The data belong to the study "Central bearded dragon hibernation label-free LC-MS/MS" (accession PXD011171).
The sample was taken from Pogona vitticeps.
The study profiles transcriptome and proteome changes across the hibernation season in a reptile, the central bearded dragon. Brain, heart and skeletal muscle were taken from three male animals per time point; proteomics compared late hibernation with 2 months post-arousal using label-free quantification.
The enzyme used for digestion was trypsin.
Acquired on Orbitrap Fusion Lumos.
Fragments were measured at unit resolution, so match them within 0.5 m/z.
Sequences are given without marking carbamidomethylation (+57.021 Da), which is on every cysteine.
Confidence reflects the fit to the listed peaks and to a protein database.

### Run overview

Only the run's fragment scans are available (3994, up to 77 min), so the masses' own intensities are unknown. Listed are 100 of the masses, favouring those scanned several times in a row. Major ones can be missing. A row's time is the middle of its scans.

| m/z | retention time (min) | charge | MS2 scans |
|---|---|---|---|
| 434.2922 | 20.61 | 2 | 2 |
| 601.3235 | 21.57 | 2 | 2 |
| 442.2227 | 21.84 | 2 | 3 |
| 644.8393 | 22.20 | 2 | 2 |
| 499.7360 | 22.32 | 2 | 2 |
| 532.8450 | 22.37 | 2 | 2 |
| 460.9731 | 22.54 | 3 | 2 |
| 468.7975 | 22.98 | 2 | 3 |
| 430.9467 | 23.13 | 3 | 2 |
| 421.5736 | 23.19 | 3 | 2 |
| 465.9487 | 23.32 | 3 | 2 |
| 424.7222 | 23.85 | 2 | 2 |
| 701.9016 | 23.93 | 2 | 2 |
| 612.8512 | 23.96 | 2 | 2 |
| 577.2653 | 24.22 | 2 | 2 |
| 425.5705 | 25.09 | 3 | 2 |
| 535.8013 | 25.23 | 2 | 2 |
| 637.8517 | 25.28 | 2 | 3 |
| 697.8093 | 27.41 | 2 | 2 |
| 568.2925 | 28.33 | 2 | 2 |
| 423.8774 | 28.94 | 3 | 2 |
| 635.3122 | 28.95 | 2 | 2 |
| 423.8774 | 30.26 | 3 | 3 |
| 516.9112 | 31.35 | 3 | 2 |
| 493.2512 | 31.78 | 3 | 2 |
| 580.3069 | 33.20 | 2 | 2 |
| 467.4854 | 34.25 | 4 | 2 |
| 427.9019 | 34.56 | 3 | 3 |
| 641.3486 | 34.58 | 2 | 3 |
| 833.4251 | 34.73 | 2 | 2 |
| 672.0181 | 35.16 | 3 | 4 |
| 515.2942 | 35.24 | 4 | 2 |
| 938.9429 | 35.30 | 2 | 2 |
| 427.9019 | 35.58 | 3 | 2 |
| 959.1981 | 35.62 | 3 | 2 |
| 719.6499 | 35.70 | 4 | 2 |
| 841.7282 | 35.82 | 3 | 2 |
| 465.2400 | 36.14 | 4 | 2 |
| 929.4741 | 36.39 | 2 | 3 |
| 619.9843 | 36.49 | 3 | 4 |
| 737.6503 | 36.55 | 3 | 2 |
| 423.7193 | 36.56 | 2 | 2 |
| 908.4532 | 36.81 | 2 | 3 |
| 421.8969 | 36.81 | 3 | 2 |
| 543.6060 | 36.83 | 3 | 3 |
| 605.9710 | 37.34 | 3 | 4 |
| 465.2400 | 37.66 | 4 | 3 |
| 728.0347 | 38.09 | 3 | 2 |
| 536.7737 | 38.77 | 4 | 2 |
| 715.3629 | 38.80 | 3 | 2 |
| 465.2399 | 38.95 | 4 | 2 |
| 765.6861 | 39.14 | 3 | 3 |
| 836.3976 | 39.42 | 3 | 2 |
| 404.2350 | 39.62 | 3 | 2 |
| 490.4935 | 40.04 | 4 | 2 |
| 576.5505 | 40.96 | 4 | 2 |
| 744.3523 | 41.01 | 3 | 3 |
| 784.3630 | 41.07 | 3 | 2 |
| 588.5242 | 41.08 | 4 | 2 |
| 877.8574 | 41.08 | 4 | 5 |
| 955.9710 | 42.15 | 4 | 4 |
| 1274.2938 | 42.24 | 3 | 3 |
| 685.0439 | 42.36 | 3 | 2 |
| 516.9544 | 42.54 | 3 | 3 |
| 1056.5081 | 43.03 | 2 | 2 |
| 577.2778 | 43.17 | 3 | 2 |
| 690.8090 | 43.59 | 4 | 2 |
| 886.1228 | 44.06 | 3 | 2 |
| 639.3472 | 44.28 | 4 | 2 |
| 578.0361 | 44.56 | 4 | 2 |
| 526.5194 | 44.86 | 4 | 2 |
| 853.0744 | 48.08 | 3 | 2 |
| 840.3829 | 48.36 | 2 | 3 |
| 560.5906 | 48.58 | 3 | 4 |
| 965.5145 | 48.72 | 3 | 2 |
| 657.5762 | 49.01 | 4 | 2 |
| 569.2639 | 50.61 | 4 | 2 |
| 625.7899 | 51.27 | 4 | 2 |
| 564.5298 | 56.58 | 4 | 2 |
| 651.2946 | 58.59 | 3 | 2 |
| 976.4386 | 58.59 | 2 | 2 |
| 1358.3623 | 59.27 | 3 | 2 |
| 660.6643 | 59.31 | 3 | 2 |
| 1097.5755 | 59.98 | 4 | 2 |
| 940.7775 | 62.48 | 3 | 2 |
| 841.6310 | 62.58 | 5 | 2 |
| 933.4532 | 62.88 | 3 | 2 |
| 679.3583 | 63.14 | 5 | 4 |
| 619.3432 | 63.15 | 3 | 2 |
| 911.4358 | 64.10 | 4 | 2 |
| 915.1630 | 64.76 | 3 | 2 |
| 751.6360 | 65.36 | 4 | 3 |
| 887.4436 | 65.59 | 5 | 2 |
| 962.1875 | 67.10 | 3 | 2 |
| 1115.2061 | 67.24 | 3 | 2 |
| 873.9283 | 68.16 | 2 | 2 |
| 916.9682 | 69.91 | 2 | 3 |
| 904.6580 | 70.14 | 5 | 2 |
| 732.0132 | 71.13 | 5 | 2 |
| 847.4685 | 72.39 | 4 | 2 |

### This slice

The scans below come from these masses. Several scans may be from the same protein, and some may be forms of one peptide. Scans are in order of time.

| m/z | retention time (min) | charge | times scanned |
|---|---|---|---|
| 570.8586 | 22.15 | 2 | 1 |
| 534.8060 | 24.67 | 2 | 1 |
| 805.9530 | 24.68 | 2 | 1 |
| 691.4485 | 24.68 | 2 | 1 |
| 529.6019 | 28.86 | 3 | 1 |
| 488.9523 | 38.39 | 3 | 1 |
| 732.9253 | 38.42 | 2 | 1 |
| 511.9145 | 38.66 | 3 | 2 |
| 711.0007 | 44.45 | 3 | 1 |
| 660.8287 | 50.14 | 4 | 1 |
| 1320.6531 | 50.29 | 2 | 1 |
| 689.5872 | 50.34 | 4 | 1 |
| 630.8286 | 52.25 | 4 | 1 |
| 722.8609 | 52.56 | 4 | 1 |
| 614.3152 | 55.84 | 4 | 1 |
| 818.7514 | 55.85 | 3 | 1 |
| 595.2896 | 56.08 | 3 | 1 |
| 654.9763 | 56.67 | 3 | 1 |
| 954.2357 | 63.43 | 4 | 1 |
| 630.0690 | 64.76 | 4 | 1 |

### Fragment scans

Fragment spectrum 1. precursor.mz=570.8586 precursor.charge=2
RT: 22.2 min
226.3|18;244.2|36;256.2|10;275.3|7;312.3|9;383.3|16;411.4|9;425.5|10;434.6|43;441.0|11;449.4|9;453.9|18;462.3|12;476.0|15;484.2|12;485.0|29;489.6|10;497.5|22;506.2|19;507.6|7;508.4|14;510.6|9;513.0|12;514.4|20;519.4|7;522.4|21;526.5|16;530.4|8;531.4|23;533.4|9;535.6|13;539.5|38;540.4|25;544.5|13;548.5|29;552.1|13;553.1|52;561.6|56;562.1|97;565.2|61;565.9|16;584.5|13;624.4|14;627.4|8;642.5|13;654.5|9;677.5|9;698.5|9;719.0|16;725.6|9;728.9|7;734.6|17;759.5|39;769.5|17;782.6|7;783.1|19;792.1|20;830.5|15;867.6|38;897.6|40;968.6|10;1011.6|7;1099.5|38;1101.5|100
Best candidate: ATTPKKAAKPK
Reliability: 99%
Protein: Histone H1.0 (H1-0, A0A6J0T411)
Fragment matches:
y2-18	226.3
y2	244.2
b3-18	256.2
y8^2	434.6
y9^2	485.0
y5	514.4
y10^2	535.6
precursor-18^2	562.1
b6	627.4
y6	642.5
b7	698.5
b8	769.5
y8	867.6
b9	897.6
y9	968.6

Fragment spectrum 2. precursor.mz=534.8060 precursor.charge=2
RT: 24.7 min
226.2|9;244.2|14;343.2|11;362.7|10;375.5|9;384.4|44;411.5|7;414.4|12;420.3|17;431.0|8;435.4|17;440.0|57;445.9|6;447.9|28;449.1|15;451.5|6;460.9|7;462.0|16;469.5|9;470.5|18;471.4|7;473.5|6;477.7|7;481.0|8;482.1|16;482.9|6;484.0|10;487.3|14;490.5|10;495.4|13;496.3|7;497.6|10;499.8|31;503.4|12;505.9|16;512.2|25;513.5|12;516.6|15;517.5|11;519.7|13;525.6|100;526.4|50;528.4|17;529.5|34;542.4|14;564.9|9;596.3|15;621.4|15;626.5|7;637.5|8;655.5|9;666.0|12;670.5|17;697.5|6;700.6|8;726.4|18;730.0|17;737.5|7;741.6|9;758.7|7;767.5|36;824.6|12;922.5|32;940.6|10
Best candidate: GDEPKKAPVK
Reliability: 99%
Protein: Histone H1.0 (H1-0, A0A6J0T411)
Fragment matches:
y3	343.2
y7^2	384.4
y4	414.4
y8-18^2	440.0
precursor-18^2	525.6
y5	542.4
b6	655.5
y6	670.5
b7	726.4
y7	767.5
b9	922.5

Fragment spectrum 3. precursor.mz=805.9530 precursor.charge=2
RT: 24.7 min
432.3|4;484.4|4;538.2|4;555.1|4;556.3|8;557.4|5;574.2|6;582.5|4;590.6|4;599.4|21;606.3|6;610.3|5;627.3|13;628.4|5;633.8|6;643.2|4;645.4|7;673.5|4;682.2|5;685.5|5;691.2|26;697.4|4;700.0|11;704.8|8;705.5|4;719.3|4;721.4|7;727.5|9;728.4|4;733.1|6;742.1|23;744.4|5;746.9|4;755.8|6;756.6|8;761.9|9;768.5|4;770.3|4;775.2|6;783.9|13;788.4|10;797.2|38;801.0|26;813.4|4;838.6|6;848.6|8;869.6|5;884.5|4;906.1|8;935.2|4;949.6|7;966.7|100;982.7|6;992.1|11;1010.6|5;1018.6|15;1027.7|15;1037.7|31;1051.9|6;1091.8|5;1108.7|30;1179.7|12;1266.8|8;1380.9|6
Best candidate: TENSAAAPAAKPKRAK
Reliability: 99%
Protein: Histone H1.0 (H1-0, A0A6J0T411)
Fragment matches:
b4	432.3
y4-18	484.4
b6-18	556.3
b6	574.2
y5-17	582.5
y5	599.4
b7-18	627.3
b7	645.4
y14^2	691.2
y6	727.5
y6 13C	728.4
precursor-18^2	797.2
b9	813.4
y8	869.6
b10	884.5
y9-17	949.6
y9	966.7
y10	1037.7
y11	1108.7
y12	1179.7
y13	1266.8
y14	1380.9

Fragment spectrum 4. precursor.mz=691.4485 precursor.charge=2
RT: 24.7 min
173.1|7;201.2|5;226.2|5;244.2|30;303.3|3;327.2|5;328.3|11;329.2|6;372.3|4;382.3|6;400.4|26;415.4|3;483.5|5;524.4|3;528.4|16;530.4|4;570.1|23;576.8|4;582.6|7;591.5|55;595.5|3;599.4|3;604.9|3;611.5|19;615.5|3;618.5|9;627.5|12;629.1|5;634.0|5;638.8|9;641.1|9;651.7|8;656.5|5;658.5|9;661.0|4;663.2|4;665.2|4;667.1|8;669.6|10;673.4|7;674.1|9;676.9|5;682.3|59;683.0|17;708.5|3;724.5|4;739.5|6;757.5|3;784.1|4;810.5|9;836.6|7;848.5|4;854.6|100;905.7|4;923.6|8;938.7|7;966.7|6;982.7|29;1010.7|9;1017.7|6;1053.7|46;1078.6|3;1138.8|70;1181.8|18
Best candidate: TVKAKPVKASKPK
Reliability: 99%
Protein: Histone H1.0 (H1-0, A0A6J0T411)
Fragment matches:
a2	173.1
b2	201.2
y2-18	226.2
y2	244.2
b3	329.2
b4-18	382.3
b4	400.4
b5	528.4
y5	530.4
b11^2	570.1
y11^2	591.5
b12^2	618.5
y12^2	641.1
y6	658.5
precursor-18^2	682.3
b7	724.5
y7-18	739.5
y7	757.5
y8-18	836.6
y8	854.6
b9-18	905.7
b9	923.6
y9	982.7
b10	1010.7
y10	1053.7
b11	1138.8
y11	1181.8

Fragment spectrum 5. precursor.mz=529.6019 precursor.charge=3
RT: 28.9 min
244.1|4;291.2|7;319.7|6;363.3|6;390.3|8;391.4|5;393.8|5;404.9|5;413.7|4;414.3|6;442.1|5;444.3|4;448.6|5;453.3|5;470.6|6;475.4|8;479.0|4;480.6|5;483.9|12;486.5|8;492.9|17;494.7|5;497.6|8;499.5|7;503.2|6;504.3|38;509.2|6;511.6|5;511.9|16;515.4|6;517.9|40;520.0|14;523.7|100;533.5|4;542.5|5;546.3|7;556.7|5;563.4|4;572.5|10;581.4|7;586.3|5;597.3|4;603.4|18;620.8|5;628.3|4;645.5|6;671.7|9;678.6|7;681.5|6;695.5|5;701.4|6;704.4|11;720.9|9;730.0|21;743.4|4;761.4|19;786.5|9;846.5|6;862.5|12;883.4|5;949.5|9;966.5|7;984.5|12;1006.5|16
Best candidate: KDSLHGSTGTVNTNR
Reliability: 99%
Protein: Tensin-1 isoform X6 (TNS1, A0A6J0UJ36)
Fragment matches:
b2	244.1
b5^2	291.2
b6^2	319.7
b7^2	363.3
y3	390.3
b4	444.3
y9^2	475.4
b10-18^2	483.9
b10^2	492.9
y4	504.3
precursor-18^3	523.7
b11^2	542.5
y11^2	572.5
b5	581.4
y5	603.4
y6	704.4
y14-18^2	720.9
y14^2	730.0
y7	761.4
y8	862.5
b9	883.4
y9	949.5
b10-18	966.5
b10	984.5
y10	1006.5

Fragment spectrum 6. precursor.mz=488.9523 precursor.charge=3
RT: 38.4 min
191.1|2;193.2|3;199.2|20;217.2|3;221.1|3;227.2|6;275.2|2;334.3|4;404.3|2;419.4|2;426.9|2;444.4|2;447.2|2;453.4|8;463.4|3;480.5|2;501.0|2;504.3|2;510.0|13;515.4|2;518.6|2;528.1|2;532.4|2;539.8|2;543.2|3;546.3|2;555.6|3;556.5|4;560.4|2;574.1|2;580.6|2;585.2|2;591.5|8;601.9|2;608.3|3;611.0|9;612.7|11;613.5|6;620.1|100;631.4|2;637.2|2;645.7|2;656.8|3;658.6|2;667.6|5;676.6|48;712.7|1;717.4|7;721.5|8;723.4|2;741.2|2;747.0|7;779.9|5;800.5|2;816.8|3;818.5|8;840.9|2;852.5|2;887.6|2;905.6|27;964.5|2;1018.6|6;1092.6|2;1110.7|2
Best candidate: ILGYISTGKKEGAK
Reliability: 99%
Protein: Aldehyde dehydrogenase, mitochondrial (ALDH2, A0ABM5F359)
Fragment matches:
a2	199.2
b2	227.2
y3	275.2
y9^2	453.4
y10^2	510.0
b5	560.4
y11^2	591.5
y12-18^2	611.0
y12^2	620.1
y13^2	676.6
y7	717.4
y8	818.5
y9	905.6
y10	1018.6

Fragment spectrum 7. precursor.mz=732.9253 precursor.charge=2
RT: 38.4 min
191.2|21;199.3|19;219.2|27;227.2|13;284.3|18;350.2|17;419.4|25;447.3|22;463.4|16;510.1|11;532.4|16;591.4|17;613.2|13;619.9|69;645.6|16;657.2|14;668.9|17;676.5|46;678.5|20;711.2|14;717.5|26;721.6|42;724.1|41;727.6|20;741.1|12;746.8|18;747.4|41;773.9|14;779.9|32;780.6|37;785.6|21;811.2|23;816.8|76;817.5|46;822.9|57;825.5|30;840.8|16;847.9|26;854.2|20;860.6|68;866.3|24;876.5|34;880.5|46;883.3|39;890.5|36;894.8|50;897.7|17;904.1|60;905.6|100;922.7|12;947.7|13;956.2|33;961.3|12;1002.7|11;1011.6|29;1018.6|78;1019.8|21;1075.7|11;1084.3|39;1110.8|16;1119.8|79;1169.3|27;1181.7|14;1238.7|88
Same neutral mass as scan 6, at another charge and at about the same time. Shared peaks include scan 6's b2, y7, y9, y10, y10^2, y11^2, y12^2 and y13^2.
Best candidate: ILGYISTGKKEGAK
Reliability: 99%
Protein: Aldehyde dehydrogenase, mitochondrial (ALDH2, A0ABM5F359)
Fragment matches:
a2	199.3
b2	227.2
b3	284.3
a4	419.4
b4	447.3
y10^2	510.1
y5 or a5	532.4
y11^2	591.4
y12^2	619.9
y13^2	676.5
y7	717.5
precursor-18^2	724.1
y9	905.6
y10	1018.6
y10 13C	1019.8
y11	1181.7
y12	1238.7

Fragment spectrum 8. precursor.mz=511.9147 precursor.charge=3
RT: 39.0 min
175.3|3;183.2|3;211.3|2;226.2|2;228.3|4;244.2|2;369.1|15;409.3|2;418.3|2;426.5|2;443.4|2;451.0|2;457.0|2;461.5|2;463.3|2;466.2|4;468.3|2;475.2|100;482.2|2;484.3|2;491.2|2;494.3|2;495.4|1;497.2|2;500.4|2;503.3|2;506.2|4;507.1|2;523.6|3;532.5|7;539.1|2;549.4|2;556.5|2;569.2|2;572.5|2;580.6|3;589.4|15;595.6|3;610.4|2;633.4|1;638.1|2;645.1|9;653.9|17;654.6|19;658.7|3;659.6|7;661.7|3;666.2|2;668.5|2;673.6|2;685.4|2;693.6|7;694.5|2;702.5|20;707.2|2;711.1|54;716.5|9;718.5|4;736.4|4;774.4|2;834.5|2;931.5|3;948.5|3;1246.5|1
Best candidate: INENDPDYIRER
Reliability: 99%
Protein: Gamma-adducin isoform X1 (ADD3, A0A6J0SKV8)
Fragment matches:
y1	175.3
b2	228.3
y5^2	369.1
y7^2	475.2
precursor-18^3	506.2
y8^2	532.5
b5-17	569.2
y9^2	589.4
y10-18^2	645.1
y10^2	653.9
y11^2	711.1
y5-18	718.5
y5	736.4
y7	948.5

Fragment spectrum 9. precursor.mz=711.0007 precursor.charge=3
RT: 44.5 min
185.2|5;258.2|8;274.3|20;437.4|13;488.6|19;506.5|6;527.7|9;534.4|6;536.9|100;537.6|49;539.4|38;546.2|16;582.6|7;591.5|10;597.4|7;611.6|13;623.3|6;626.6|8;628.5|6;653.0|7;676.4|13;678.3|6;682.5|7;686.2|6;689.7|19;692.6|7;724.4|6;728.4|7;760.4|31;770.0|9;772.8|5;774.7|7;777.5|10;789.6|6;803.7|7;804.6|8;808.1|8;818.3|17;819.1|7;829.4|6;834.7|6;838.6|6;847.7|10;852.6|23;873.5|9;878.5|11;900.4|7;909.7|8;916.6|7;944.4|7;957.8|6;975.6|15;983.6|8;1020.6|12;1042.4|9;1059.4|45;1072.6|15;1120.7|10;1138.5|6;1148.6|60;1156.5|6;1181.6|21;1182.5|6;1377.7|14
Best candidate: WLHCMTDDPPTTHPPVAR
Reliability: 99%
Protein: NADH dehydrogenase [ubiquinone] 1 alpha subcomplex subunit 12 (NDUFA12, A0A6J0VF39)
Fragment matches:
b3	437.4
y9^2	488.6
y10-18^2	527.7
y10^2	536.9
y5	539.4
b4	597.4
y16^3	611.6
y6	676.4
y7-17	760.4
y7	777.5
b6	829.4
y15^2	847.7
y8	878.5
y16^2	916.6
b7	944.4
y9	975.6
b8-17	1042.4
b8	1059.4
y10	1072.6
b9-18	1138.5
b9	1156.5

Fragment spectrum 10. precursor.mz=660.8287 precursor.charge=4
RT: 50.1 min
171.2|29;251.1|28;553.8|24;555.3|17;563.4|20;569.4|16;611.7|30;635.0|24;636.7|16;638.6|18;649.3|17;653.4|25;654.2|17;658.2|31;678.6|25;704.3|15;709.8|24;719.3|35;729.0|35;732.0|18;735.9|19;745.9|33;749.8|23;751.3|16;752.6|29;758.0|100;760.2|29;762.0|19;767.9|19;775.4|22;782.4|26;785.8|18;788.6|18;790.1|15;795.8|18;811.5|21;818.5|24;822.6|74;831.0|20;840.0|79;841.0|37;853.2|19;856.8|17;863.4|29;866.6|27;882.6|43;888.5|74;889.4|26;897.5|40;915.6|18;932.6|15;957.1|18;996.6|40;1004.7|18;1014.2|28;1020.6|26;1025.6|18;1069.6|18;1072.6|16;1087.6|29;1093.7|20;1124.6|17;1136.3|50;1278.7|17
Best candidate: VVGNPFDFKTEQGPQVDESQYKK
Reliability: 99%
Protein: Aldehyde dehydrogenase, mitochondrial (ALDH2, A0ABM5F359)
Fragment matches:
a2	171.2
y10^2	611.7
y5	653.4
y12^2	704.3
y19^3	758.0
y6	782.4
b16-18^2	863.4
y7	897.5
y8	996.6
b9	1004.7
y17^2	1014.2
y18^2 or b10-18	1087.6
y9	1124.6
y19^2	1136.3
y11	1278.7

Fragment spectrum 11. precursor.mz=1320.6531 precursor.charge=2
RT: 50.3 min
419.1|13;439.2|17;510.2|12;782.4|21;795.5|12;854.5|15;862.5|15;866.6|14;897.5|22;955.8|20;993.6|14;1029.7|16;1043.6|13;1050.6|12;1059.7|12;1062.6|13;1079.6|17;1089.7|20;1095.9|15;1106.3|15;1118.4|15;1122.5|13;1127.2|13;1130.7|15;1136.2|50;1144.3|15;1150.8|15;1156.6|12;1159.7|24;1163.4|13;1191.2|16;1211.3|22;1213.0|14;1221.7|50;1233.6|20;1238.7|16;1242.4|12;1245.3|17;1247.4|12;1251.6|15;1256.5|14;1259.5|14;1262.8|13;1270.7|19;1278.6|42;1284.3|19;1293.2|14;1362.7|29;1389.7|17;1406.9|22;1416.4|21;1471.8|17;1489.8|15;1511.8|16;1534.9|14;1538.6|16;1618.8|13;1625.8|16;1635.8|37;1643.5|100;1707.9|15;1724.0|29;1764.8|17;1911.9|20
Same neutral mass as scan 10, in a different charge state and at about the same time. Recurring here: scan 10's y6, y7, y11 and y19^2.
Best candidate: VVGNPFDFKTEQGPQVDESQYKK
Reliability: 90%
Protein: Aldehyde dehydrogenase, mitochondrial (ALDH2, A0ABM5F359)
Fragment matches:
y6	782.4
y7	897.5
y19^2	1136.2
y10	1221.7
y11	1278.6
b12	1362.7
y12	1406.9
y14-18	1618.8
y15	1764.8
y16	1911.9

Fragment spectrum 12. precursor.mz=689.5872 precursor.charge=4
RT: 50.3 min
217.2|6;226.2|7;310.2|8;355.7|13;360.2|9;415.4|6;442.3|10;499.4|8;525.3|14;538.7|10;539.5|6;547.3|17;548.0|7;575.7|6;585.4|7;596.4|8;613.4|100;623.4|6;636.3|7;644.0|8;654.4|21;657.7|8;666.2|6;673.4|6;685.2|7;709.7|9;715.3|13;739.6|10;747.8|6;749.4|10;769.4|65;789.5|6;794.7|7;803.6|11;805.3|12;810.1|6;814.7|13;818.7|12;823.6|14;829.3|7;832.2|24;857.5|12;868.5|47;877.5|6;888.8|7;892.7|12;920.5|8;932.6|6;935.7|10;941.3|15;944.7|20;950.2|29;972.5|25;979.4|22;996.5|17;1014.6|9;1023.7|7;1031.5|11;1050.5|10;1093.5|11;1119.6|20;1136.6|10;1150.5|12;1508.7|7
Best candidate: SRVVGNPFDFKTEQGPQVDESQYK
Reliability: 99%
Protein: Aldehyde dehydrogenase, mitochondrial (ALDH2, A0ABM5F359)
Fragment matches:
b2-18	226.2
y2	310.2
b7^2	355.7
b4	442.3
b5	499.4
y4	525.3
y9^2	547.3
y10^2	575.7
a6	585.4
b6-17	596.4
b6	613.4
y5-18	636.3
y5	654.4
precursor-18^4	685.2
y18^3	715.3
b13^2	739.6
y6	769.4
b14^2	803.6
y21^3	805.3
b15^2	832.2
b8	857.5
y7	868.5
y15^2	892.7
b17-18^2	935.7
b17^2	944.7
y16^2	950.2
b9	972.5
y8-17	979.4
y8	996.5
y17-18^2	1014.6
y17^2	1023.7
y9	1093.5
b10	1119.6
y10	1150.5
y13	1508.7

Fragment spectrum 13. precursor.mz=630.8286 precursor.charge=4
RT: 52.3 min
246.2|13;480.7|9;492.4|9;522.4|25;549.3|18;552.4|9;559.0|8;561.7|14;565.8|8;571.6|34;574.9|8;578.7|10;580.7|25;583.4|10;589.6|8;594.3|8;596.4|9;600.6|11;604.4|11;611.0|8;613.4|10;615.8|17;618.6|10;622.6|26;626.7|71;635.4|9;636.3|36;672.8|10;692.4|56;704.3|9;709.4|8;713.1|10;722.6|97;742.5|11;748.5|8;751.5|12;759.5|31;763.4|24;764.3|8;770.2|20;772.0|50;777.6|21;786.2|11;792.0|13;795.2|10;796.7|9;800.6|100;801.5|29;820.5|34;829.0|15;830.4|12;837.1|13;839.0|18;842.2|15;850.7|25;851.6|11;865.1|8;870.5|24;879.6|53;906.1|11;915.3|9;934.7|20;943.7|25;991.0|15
Best candidate: IVSRTDELREEDVGTGAGLFEVK
Reliability: 99%
Protein: T-complex protein 1 subunit gamma (CCT3, A0ABM5F486)
Fragment matches:
y2	246.2
y4	522.4
b10^2	600.6
precursor-18^4	626.7
y5	635.4
y6	692.4
b12^2	722.6
b21^3	759.5
y7	763.4
y7 13C	764.3
b13^2	772.0
b14^2	800.6
y8	820.5
b16^2	879.6
b17-18^2	906.1
b17^2	915.3
b18^2	943.7

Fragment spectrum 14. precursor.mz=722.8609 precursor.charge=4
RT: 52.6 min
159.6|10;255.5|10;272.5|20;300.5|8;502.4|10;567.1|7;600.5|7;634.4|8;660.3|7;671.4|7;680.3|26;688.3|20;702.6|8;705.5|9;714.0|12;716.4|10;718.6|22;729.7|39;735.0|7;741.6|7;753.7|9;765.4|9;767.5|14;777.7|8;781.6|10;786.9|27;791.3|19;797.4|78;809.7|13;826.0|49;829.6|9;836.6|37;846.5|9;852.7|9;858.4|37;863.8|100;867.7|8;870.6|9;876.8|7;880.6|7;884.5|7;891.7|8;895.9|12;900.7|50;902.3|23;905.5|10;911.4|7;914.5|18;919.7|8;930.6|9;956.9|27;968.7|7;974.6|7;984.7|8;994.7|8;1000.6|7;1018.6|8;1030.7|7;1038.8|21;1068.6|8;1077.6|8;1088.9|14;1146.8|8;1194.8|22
Best candidate: WLNSPNTYLKVDVPEESRNGETSPR
Reliability: 99%
Protein: Gamma-adducin isoform X1 (ADD3, A0A6J0SKV8)
Fragment matches:
y9^2	502.4
y12^2	680.3
b12^2	716.4
precursor-18^4	718.6
y13^2	729.7
b20^3	767.5
y14^2	786.9
y22^3	826.0
y15^2	836.6
y23^3	863.8
y16^2	900.7
b24^3	905.5
y17^2	956.9
y18^2	1038.8
y19^2	1088.9
y21^2	1194.8

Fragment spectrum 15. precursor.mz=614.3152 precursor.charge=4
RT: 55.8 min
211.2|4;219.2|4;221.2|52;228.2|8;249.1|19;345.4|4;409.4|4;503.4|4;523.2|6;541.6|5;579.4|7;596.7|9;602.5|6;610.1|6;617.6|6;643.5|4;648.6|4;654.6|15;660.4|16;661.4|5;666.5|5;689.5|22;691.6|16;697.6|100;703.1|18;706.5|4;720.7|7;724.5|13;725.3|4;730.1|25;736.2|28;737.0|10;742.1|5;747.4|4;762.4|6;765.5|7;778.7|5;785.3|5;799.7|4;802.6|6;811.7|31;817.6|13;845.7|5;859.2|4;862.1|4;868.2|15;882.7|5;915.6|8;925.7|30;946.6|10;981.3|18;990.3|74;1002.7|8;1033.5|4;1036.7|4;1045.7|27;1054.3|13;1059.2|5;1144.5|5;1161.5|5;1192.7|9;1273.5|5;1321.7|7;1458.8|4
Best candidate: TFVQEDIYHEFVEKSVERAK
Reliability: 99%
Protein: Aldehyde dehydrogenase, mitochondrial (ALDH2, A0ABM5F359)
Fragment matches:
a2	221.2
b2	249.1
y6^2	345.4
y7^2	409.4
y4	503.4
y10^2	596.7
y5	602.5
y16^3	660.4
y6	689.5
y17^3	703.1
y12^2	730.1
y18^3	736.2
y13^2	811.7
y7	817.6
y14^2	868.2
y15^2	925.7
y8	946.6
y16-18^2	981.3
y16^2	990.3
y9	1045.7
y17^2	1054.3
y10	1192.7
y11	1321.7
y12	1458.8

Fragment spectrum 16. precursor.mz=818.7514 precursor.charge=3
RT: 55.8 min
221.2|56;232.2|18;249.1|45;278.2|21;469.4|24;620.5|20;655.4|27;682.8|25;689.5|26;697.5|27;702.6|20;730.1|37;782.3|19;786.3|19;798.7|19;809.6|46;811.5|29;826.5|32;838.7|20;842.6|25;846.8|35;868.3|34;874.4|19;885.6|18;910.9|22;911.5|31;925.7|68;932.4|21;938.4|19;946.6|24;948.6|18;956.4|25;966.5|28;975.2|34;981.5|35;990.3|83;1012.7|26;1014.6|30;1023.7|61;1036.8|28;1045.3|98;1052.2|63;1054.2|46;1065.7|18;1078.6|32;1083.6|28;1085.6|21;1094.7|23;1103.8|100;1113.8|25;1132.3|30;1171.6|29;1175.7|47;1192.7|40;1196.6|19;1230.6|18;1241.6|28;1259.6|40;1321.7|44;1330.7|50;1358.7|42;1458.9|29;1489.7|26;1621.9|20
Same neutral mass as scan 15, in a different charge state and at about the same time. Recurring here: scan 15's y11, y12, y12^2, y13^2, y14^2, y15^2, y16^2 and y17^2.
Best candidate: TFVQEDIYHEFVEKSVERAK
Reliability: 99%
Protein: Aldehyde dehydrogenase, mitochondrial (ALDH2, A0ABM5F359)
Fragment matches:
a2	221.2
b2	249.1
y6	689.5
y12^2	730.1
y13^2	811.5
y14^2	868.3
b14-18^2	874.4
y15^2	925.7
y8	946.6
y16^2	990.3
y9 or y17-18^2	1045.3
y17^2	1054.2
y18-18^2	1094.7
y18^2	1103.8
y10	1192.7
y11	1321.7
y12	1458.9
y13	1621.9

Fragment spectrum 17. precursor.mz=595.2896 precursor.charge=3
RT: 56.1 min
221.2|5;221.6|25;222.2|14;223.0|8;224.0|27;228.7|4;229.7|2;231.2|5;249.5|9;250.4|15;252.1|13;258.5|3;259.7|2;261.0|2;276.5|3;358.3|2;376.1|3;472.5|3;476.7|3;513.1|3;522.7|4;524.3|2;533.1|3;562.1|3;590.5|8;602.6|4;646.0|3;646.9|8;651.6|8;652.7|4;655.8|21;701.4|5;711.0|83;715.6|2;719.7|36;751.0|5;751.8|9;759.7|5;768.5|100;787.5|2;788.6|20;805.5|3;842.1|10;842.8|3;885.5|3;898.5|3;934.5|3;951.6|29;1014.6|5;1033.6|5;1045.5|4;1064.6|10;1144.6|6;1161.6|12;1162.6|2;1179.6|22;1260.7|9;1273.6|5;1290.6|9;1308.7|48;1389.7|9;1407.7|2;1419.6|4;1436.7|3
Compared with scan 15, the neutral mass is about 670.38 Da lighter. Shared peaks include scan 15's b2. Moved by the same mass, divided by the ion's charge: scan 15's y11 to 651.6 (y5 here), y12 to 788.6 (y6 here), y14^2 to 533.1 (y8^2 here), y15^2 to 590.5 (y9^2 here).
Best candidate: TFVQEDIYHEFVEK
Reliability: 99%
Protein: Aldehyde dehydrogenase, mitochondrial (ALDH2, A0ABM5F359)
Fragment matches:
a2	221.2
b2-18	231.2
b2	249.5
y3-17	358.3
y8^2	533.1
y9^2	590.5
y5	651.6
y5 13C	652.7
y12^2	768.5
y6	788.6
y13^2	842.1
y7-17	934.5
y7	951.6
y8	1064.6
y9-18	1161.6
y9-18 13C	1162.6
y9	1179.6
y10-18	1290.6
y10	1308.7
y11	1436.7

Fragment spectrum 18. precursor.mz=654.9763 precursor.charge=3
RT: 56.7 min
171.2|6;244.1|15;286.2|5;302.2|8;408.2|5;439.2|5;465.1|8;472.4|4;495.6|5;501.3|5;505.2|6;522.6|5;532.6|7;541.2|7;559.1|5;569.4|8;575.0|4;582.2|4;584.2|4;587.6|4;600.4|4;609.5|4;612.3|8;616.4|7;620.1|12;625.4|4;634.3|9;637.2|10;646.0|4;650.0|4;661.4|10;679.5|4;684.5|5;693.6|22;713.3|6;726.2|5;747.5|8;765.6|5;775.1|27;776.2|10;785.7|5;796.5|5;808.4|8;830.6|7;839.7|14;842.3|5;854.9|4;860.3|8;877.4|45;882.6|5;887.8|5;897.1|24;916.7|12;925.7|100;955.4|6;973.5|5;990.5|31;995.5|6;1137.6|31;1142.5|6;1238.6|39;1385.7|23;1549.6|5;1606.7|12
Best candidate: IGDEYFTFITDCKEPK
Reliability: 99%
Protein: T-complex protein 1 subunit gamma (CCT3, A0ABM5F486)
Fragment matches:
b2	171.2
y2	244.1
b3	286.2
y7^2	439.2
y4	501.3
y9^2	569.4
y10^2	620.1
y5	661.4
y11-18^2	684.5
y11^2	693.6
y12^2	775.1
b7-18	808.4
y13-18^2	830.6
y13^2	839.7
y7	877.4
y14^2	897.1
y15-18^2	916.7
y15^2	925.7
b8-18	955.4
b8	973.5
y8	990.5
y9	1137.6
y10	1238.6
y11	1385.7

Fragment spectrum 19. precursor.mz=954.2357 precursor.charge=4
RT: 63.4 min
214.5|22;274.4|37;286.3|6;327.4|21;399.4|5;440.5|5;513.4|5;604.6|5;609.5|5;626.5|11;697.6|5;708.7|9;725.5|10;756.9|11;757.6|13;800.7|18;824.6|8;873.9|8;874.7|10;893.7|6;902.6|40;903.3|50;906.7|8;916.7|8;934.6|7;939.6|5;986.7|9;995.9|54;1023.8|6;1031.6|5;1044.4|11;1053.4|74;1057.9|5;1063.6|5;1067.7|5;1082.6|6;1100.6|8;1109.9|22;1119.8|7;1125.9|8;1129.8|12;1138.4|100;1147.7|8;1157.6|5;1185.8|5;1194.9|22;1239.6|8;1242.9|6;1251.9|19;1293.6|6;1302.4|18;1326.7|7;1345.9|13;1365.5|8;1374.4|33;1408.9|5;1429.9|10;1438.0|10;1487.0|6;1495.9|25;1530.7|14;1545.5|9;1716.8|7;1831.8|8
Best candidate: VNIIGEVVDQGSTNLGIDSVGFSPHAAIYSMRPDVR
Reliability: 99%
Protein: Gamma-adducin isoform X1 (ADD3, A0A6J0SKV8)
Fragment matches:
b2	214.5
y2	274.4
b3	327.4
b4	440.5
y10^2	604.6
b6-17	609.5
b6	626.5
a7	697.6
y12^2 or b7-17	708.7
b7	725.5
y14^2	800.7
b8	824.6
y16^2	902.6
y26^3	916.7
b9	939.6
y18-18^2	986.7
y18^2	995.9
y8	1023.8
y19-18^2	1044.4
y19^2	1053.4
b10	1067.7
y20^2	1109.9
y32^3	1125.9
y21^2	1138.4
y22-18^2	1185.8
y22^2	1194.9
y23-18^2	1242.9
y23^2	1251.9
y24^2	1302.4
y25^2	1345.9
y26-18^2	1365.5
y26^2	1374.4
b14-18	1408.9
y28-18^2	1487.0
y28^2 or y13-17	1495.9
y29^2	1545.5

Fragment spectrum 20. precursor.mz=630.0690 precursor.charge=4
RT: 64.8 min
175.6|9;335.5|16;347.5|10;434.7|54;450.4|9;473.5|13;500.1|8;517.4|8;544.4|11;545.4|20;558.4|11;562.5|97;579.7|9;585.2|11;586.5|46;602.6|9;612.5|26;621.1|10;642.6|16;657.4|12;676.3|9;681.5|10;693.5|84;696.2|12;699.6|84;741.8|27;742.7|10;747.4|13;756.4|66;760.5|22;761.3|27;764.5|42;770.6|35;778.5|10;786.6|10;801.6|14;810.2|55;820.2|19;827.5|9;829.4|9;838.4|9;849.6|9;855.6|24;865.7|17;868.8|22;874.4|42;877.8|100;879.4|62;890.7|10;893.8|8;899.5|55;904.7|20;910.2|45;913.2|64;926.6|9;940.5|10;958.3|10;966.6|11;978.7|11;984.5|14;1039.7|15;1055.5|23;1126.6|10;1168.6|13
Best candidate: GASKEILAEVERNLQDAMQVCR
Reliability: 99%
Protein: T-complex protein 1 subunit gamma (CCT3, A0ABM5F486)
Fragment matches:
y2	335.5
y5^2	347.5
b9^2	450.4
b5	473.5
b10^2	500.1
y4-18	544.4
y4-17	545.4
y4	562.5
b6	586.5
b12^2	642.6
b7-18	681.5
y5	693.5
y11^2	696.2
b7 or b13^2	699.6
b14^2	756.4
y12^2	760.5
y6	764.5
b8	770.6
y13^2	810.2
b15^2	820.2
b16-18^2	868.8
y14^2	874.4
b16^2	877.8
y7	879.4
b9	899.5
y15^2	910.2
b17^2	913.2
y16^2	966.6
b18^2	978.7

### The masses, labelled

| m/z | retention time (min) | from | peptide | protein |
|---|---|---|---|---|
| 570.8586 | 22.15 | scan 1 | ATTPKKAAKPK | H1-0 |
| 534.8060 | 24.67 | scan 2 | GDEPKKAPVK | H1-0 |
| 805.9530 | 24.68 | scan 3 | TENSAAAPAAKPKRAK | H1-0 |
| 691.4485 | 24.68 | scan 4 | TVKAKPVKASKPK | H1-0 |
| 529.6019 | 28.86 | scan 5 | KDSLHGSTGTVNTNR | TNS1 |
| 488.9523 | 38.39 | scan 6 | ILGYISTGKKEGAK | ALDH2 |
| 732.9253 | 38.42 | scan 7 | ILGYISTGKKEGAK | ALDH2 |
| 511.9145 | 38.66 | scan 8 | INENDPDYIRER | ADD3 |
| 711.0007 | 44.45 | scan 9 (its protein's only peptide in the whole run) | WLHCMTDDPPTTHPPVAR | NDUFA12 (rests on one peptide) |
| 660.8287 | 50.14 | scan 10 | VVGNPFDFKTEQGPQVDESQYKK | ALDH2 |
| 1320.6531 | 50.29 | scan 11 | VVGNPFDFKTEQGPQVDESQYKK | ALDH2 |
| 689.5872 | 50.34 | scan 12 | SRVVGNPFDFKTEQGPQVDESQYK | ALDH2 |
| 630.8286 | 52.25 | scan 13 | IVSRTDELREEDVGTGAGLFEVK | CCT3 |
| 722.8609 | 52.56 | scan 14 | WLNSPNTYLKVDVPEESRNGETSPR | ADD3 |
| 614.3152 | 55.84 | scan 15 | TFVQEDIYHEFVEKSVERAK | ALDH2 |
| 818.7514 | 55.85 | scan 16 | TFVQEDIYHEFVEKSVERAK | ALDH2 |
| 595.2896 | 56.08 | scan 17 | TFVQEDIYHEFVEK | ALDH2 |
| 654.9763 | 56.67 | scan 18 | IGDEYFTFITDCKEPK | CCT3 |
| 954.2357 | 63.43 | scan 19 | VNIIGEVVDQGSTNLGIDSVGFSPHAAIYSMRPDVR | ADD3 |
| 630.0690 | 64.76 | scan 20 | GASKEILAEVERNLQDAMQVCR | CCT3 |

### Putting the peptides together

- Scans 1, 2, 3 and 4: 4 peptides of Histone H1.0 (H1-0, A0A6J0T411). These scans cover residues 2-17, 98-107, 116-126 and 160-172 of its 192 residues.
- Scans 6, 7, 10, 11, 12, 15, 16 and 17: 5 peptides of Aldehyde dehydrogenase, mitochondrial (ALDH2, A0ABM5F359). These scans cover residues 329-387 of its 521 residues.
- Scans 8, 14 and 19: 3 peptides of Gamma-adducin isoform X1 (ADD3, A0A6J0SKV8). These scans cover residues 28-39, 192-227 and 436-460 of its 705 residues.
- Scans 13, 18 and 20: 3 peptides of T-complex protein 1 subunit gamma (CCT3, A0ABM5F486). These scans cover residues 331-353, 355-370 and 378-399 of its 545 residues.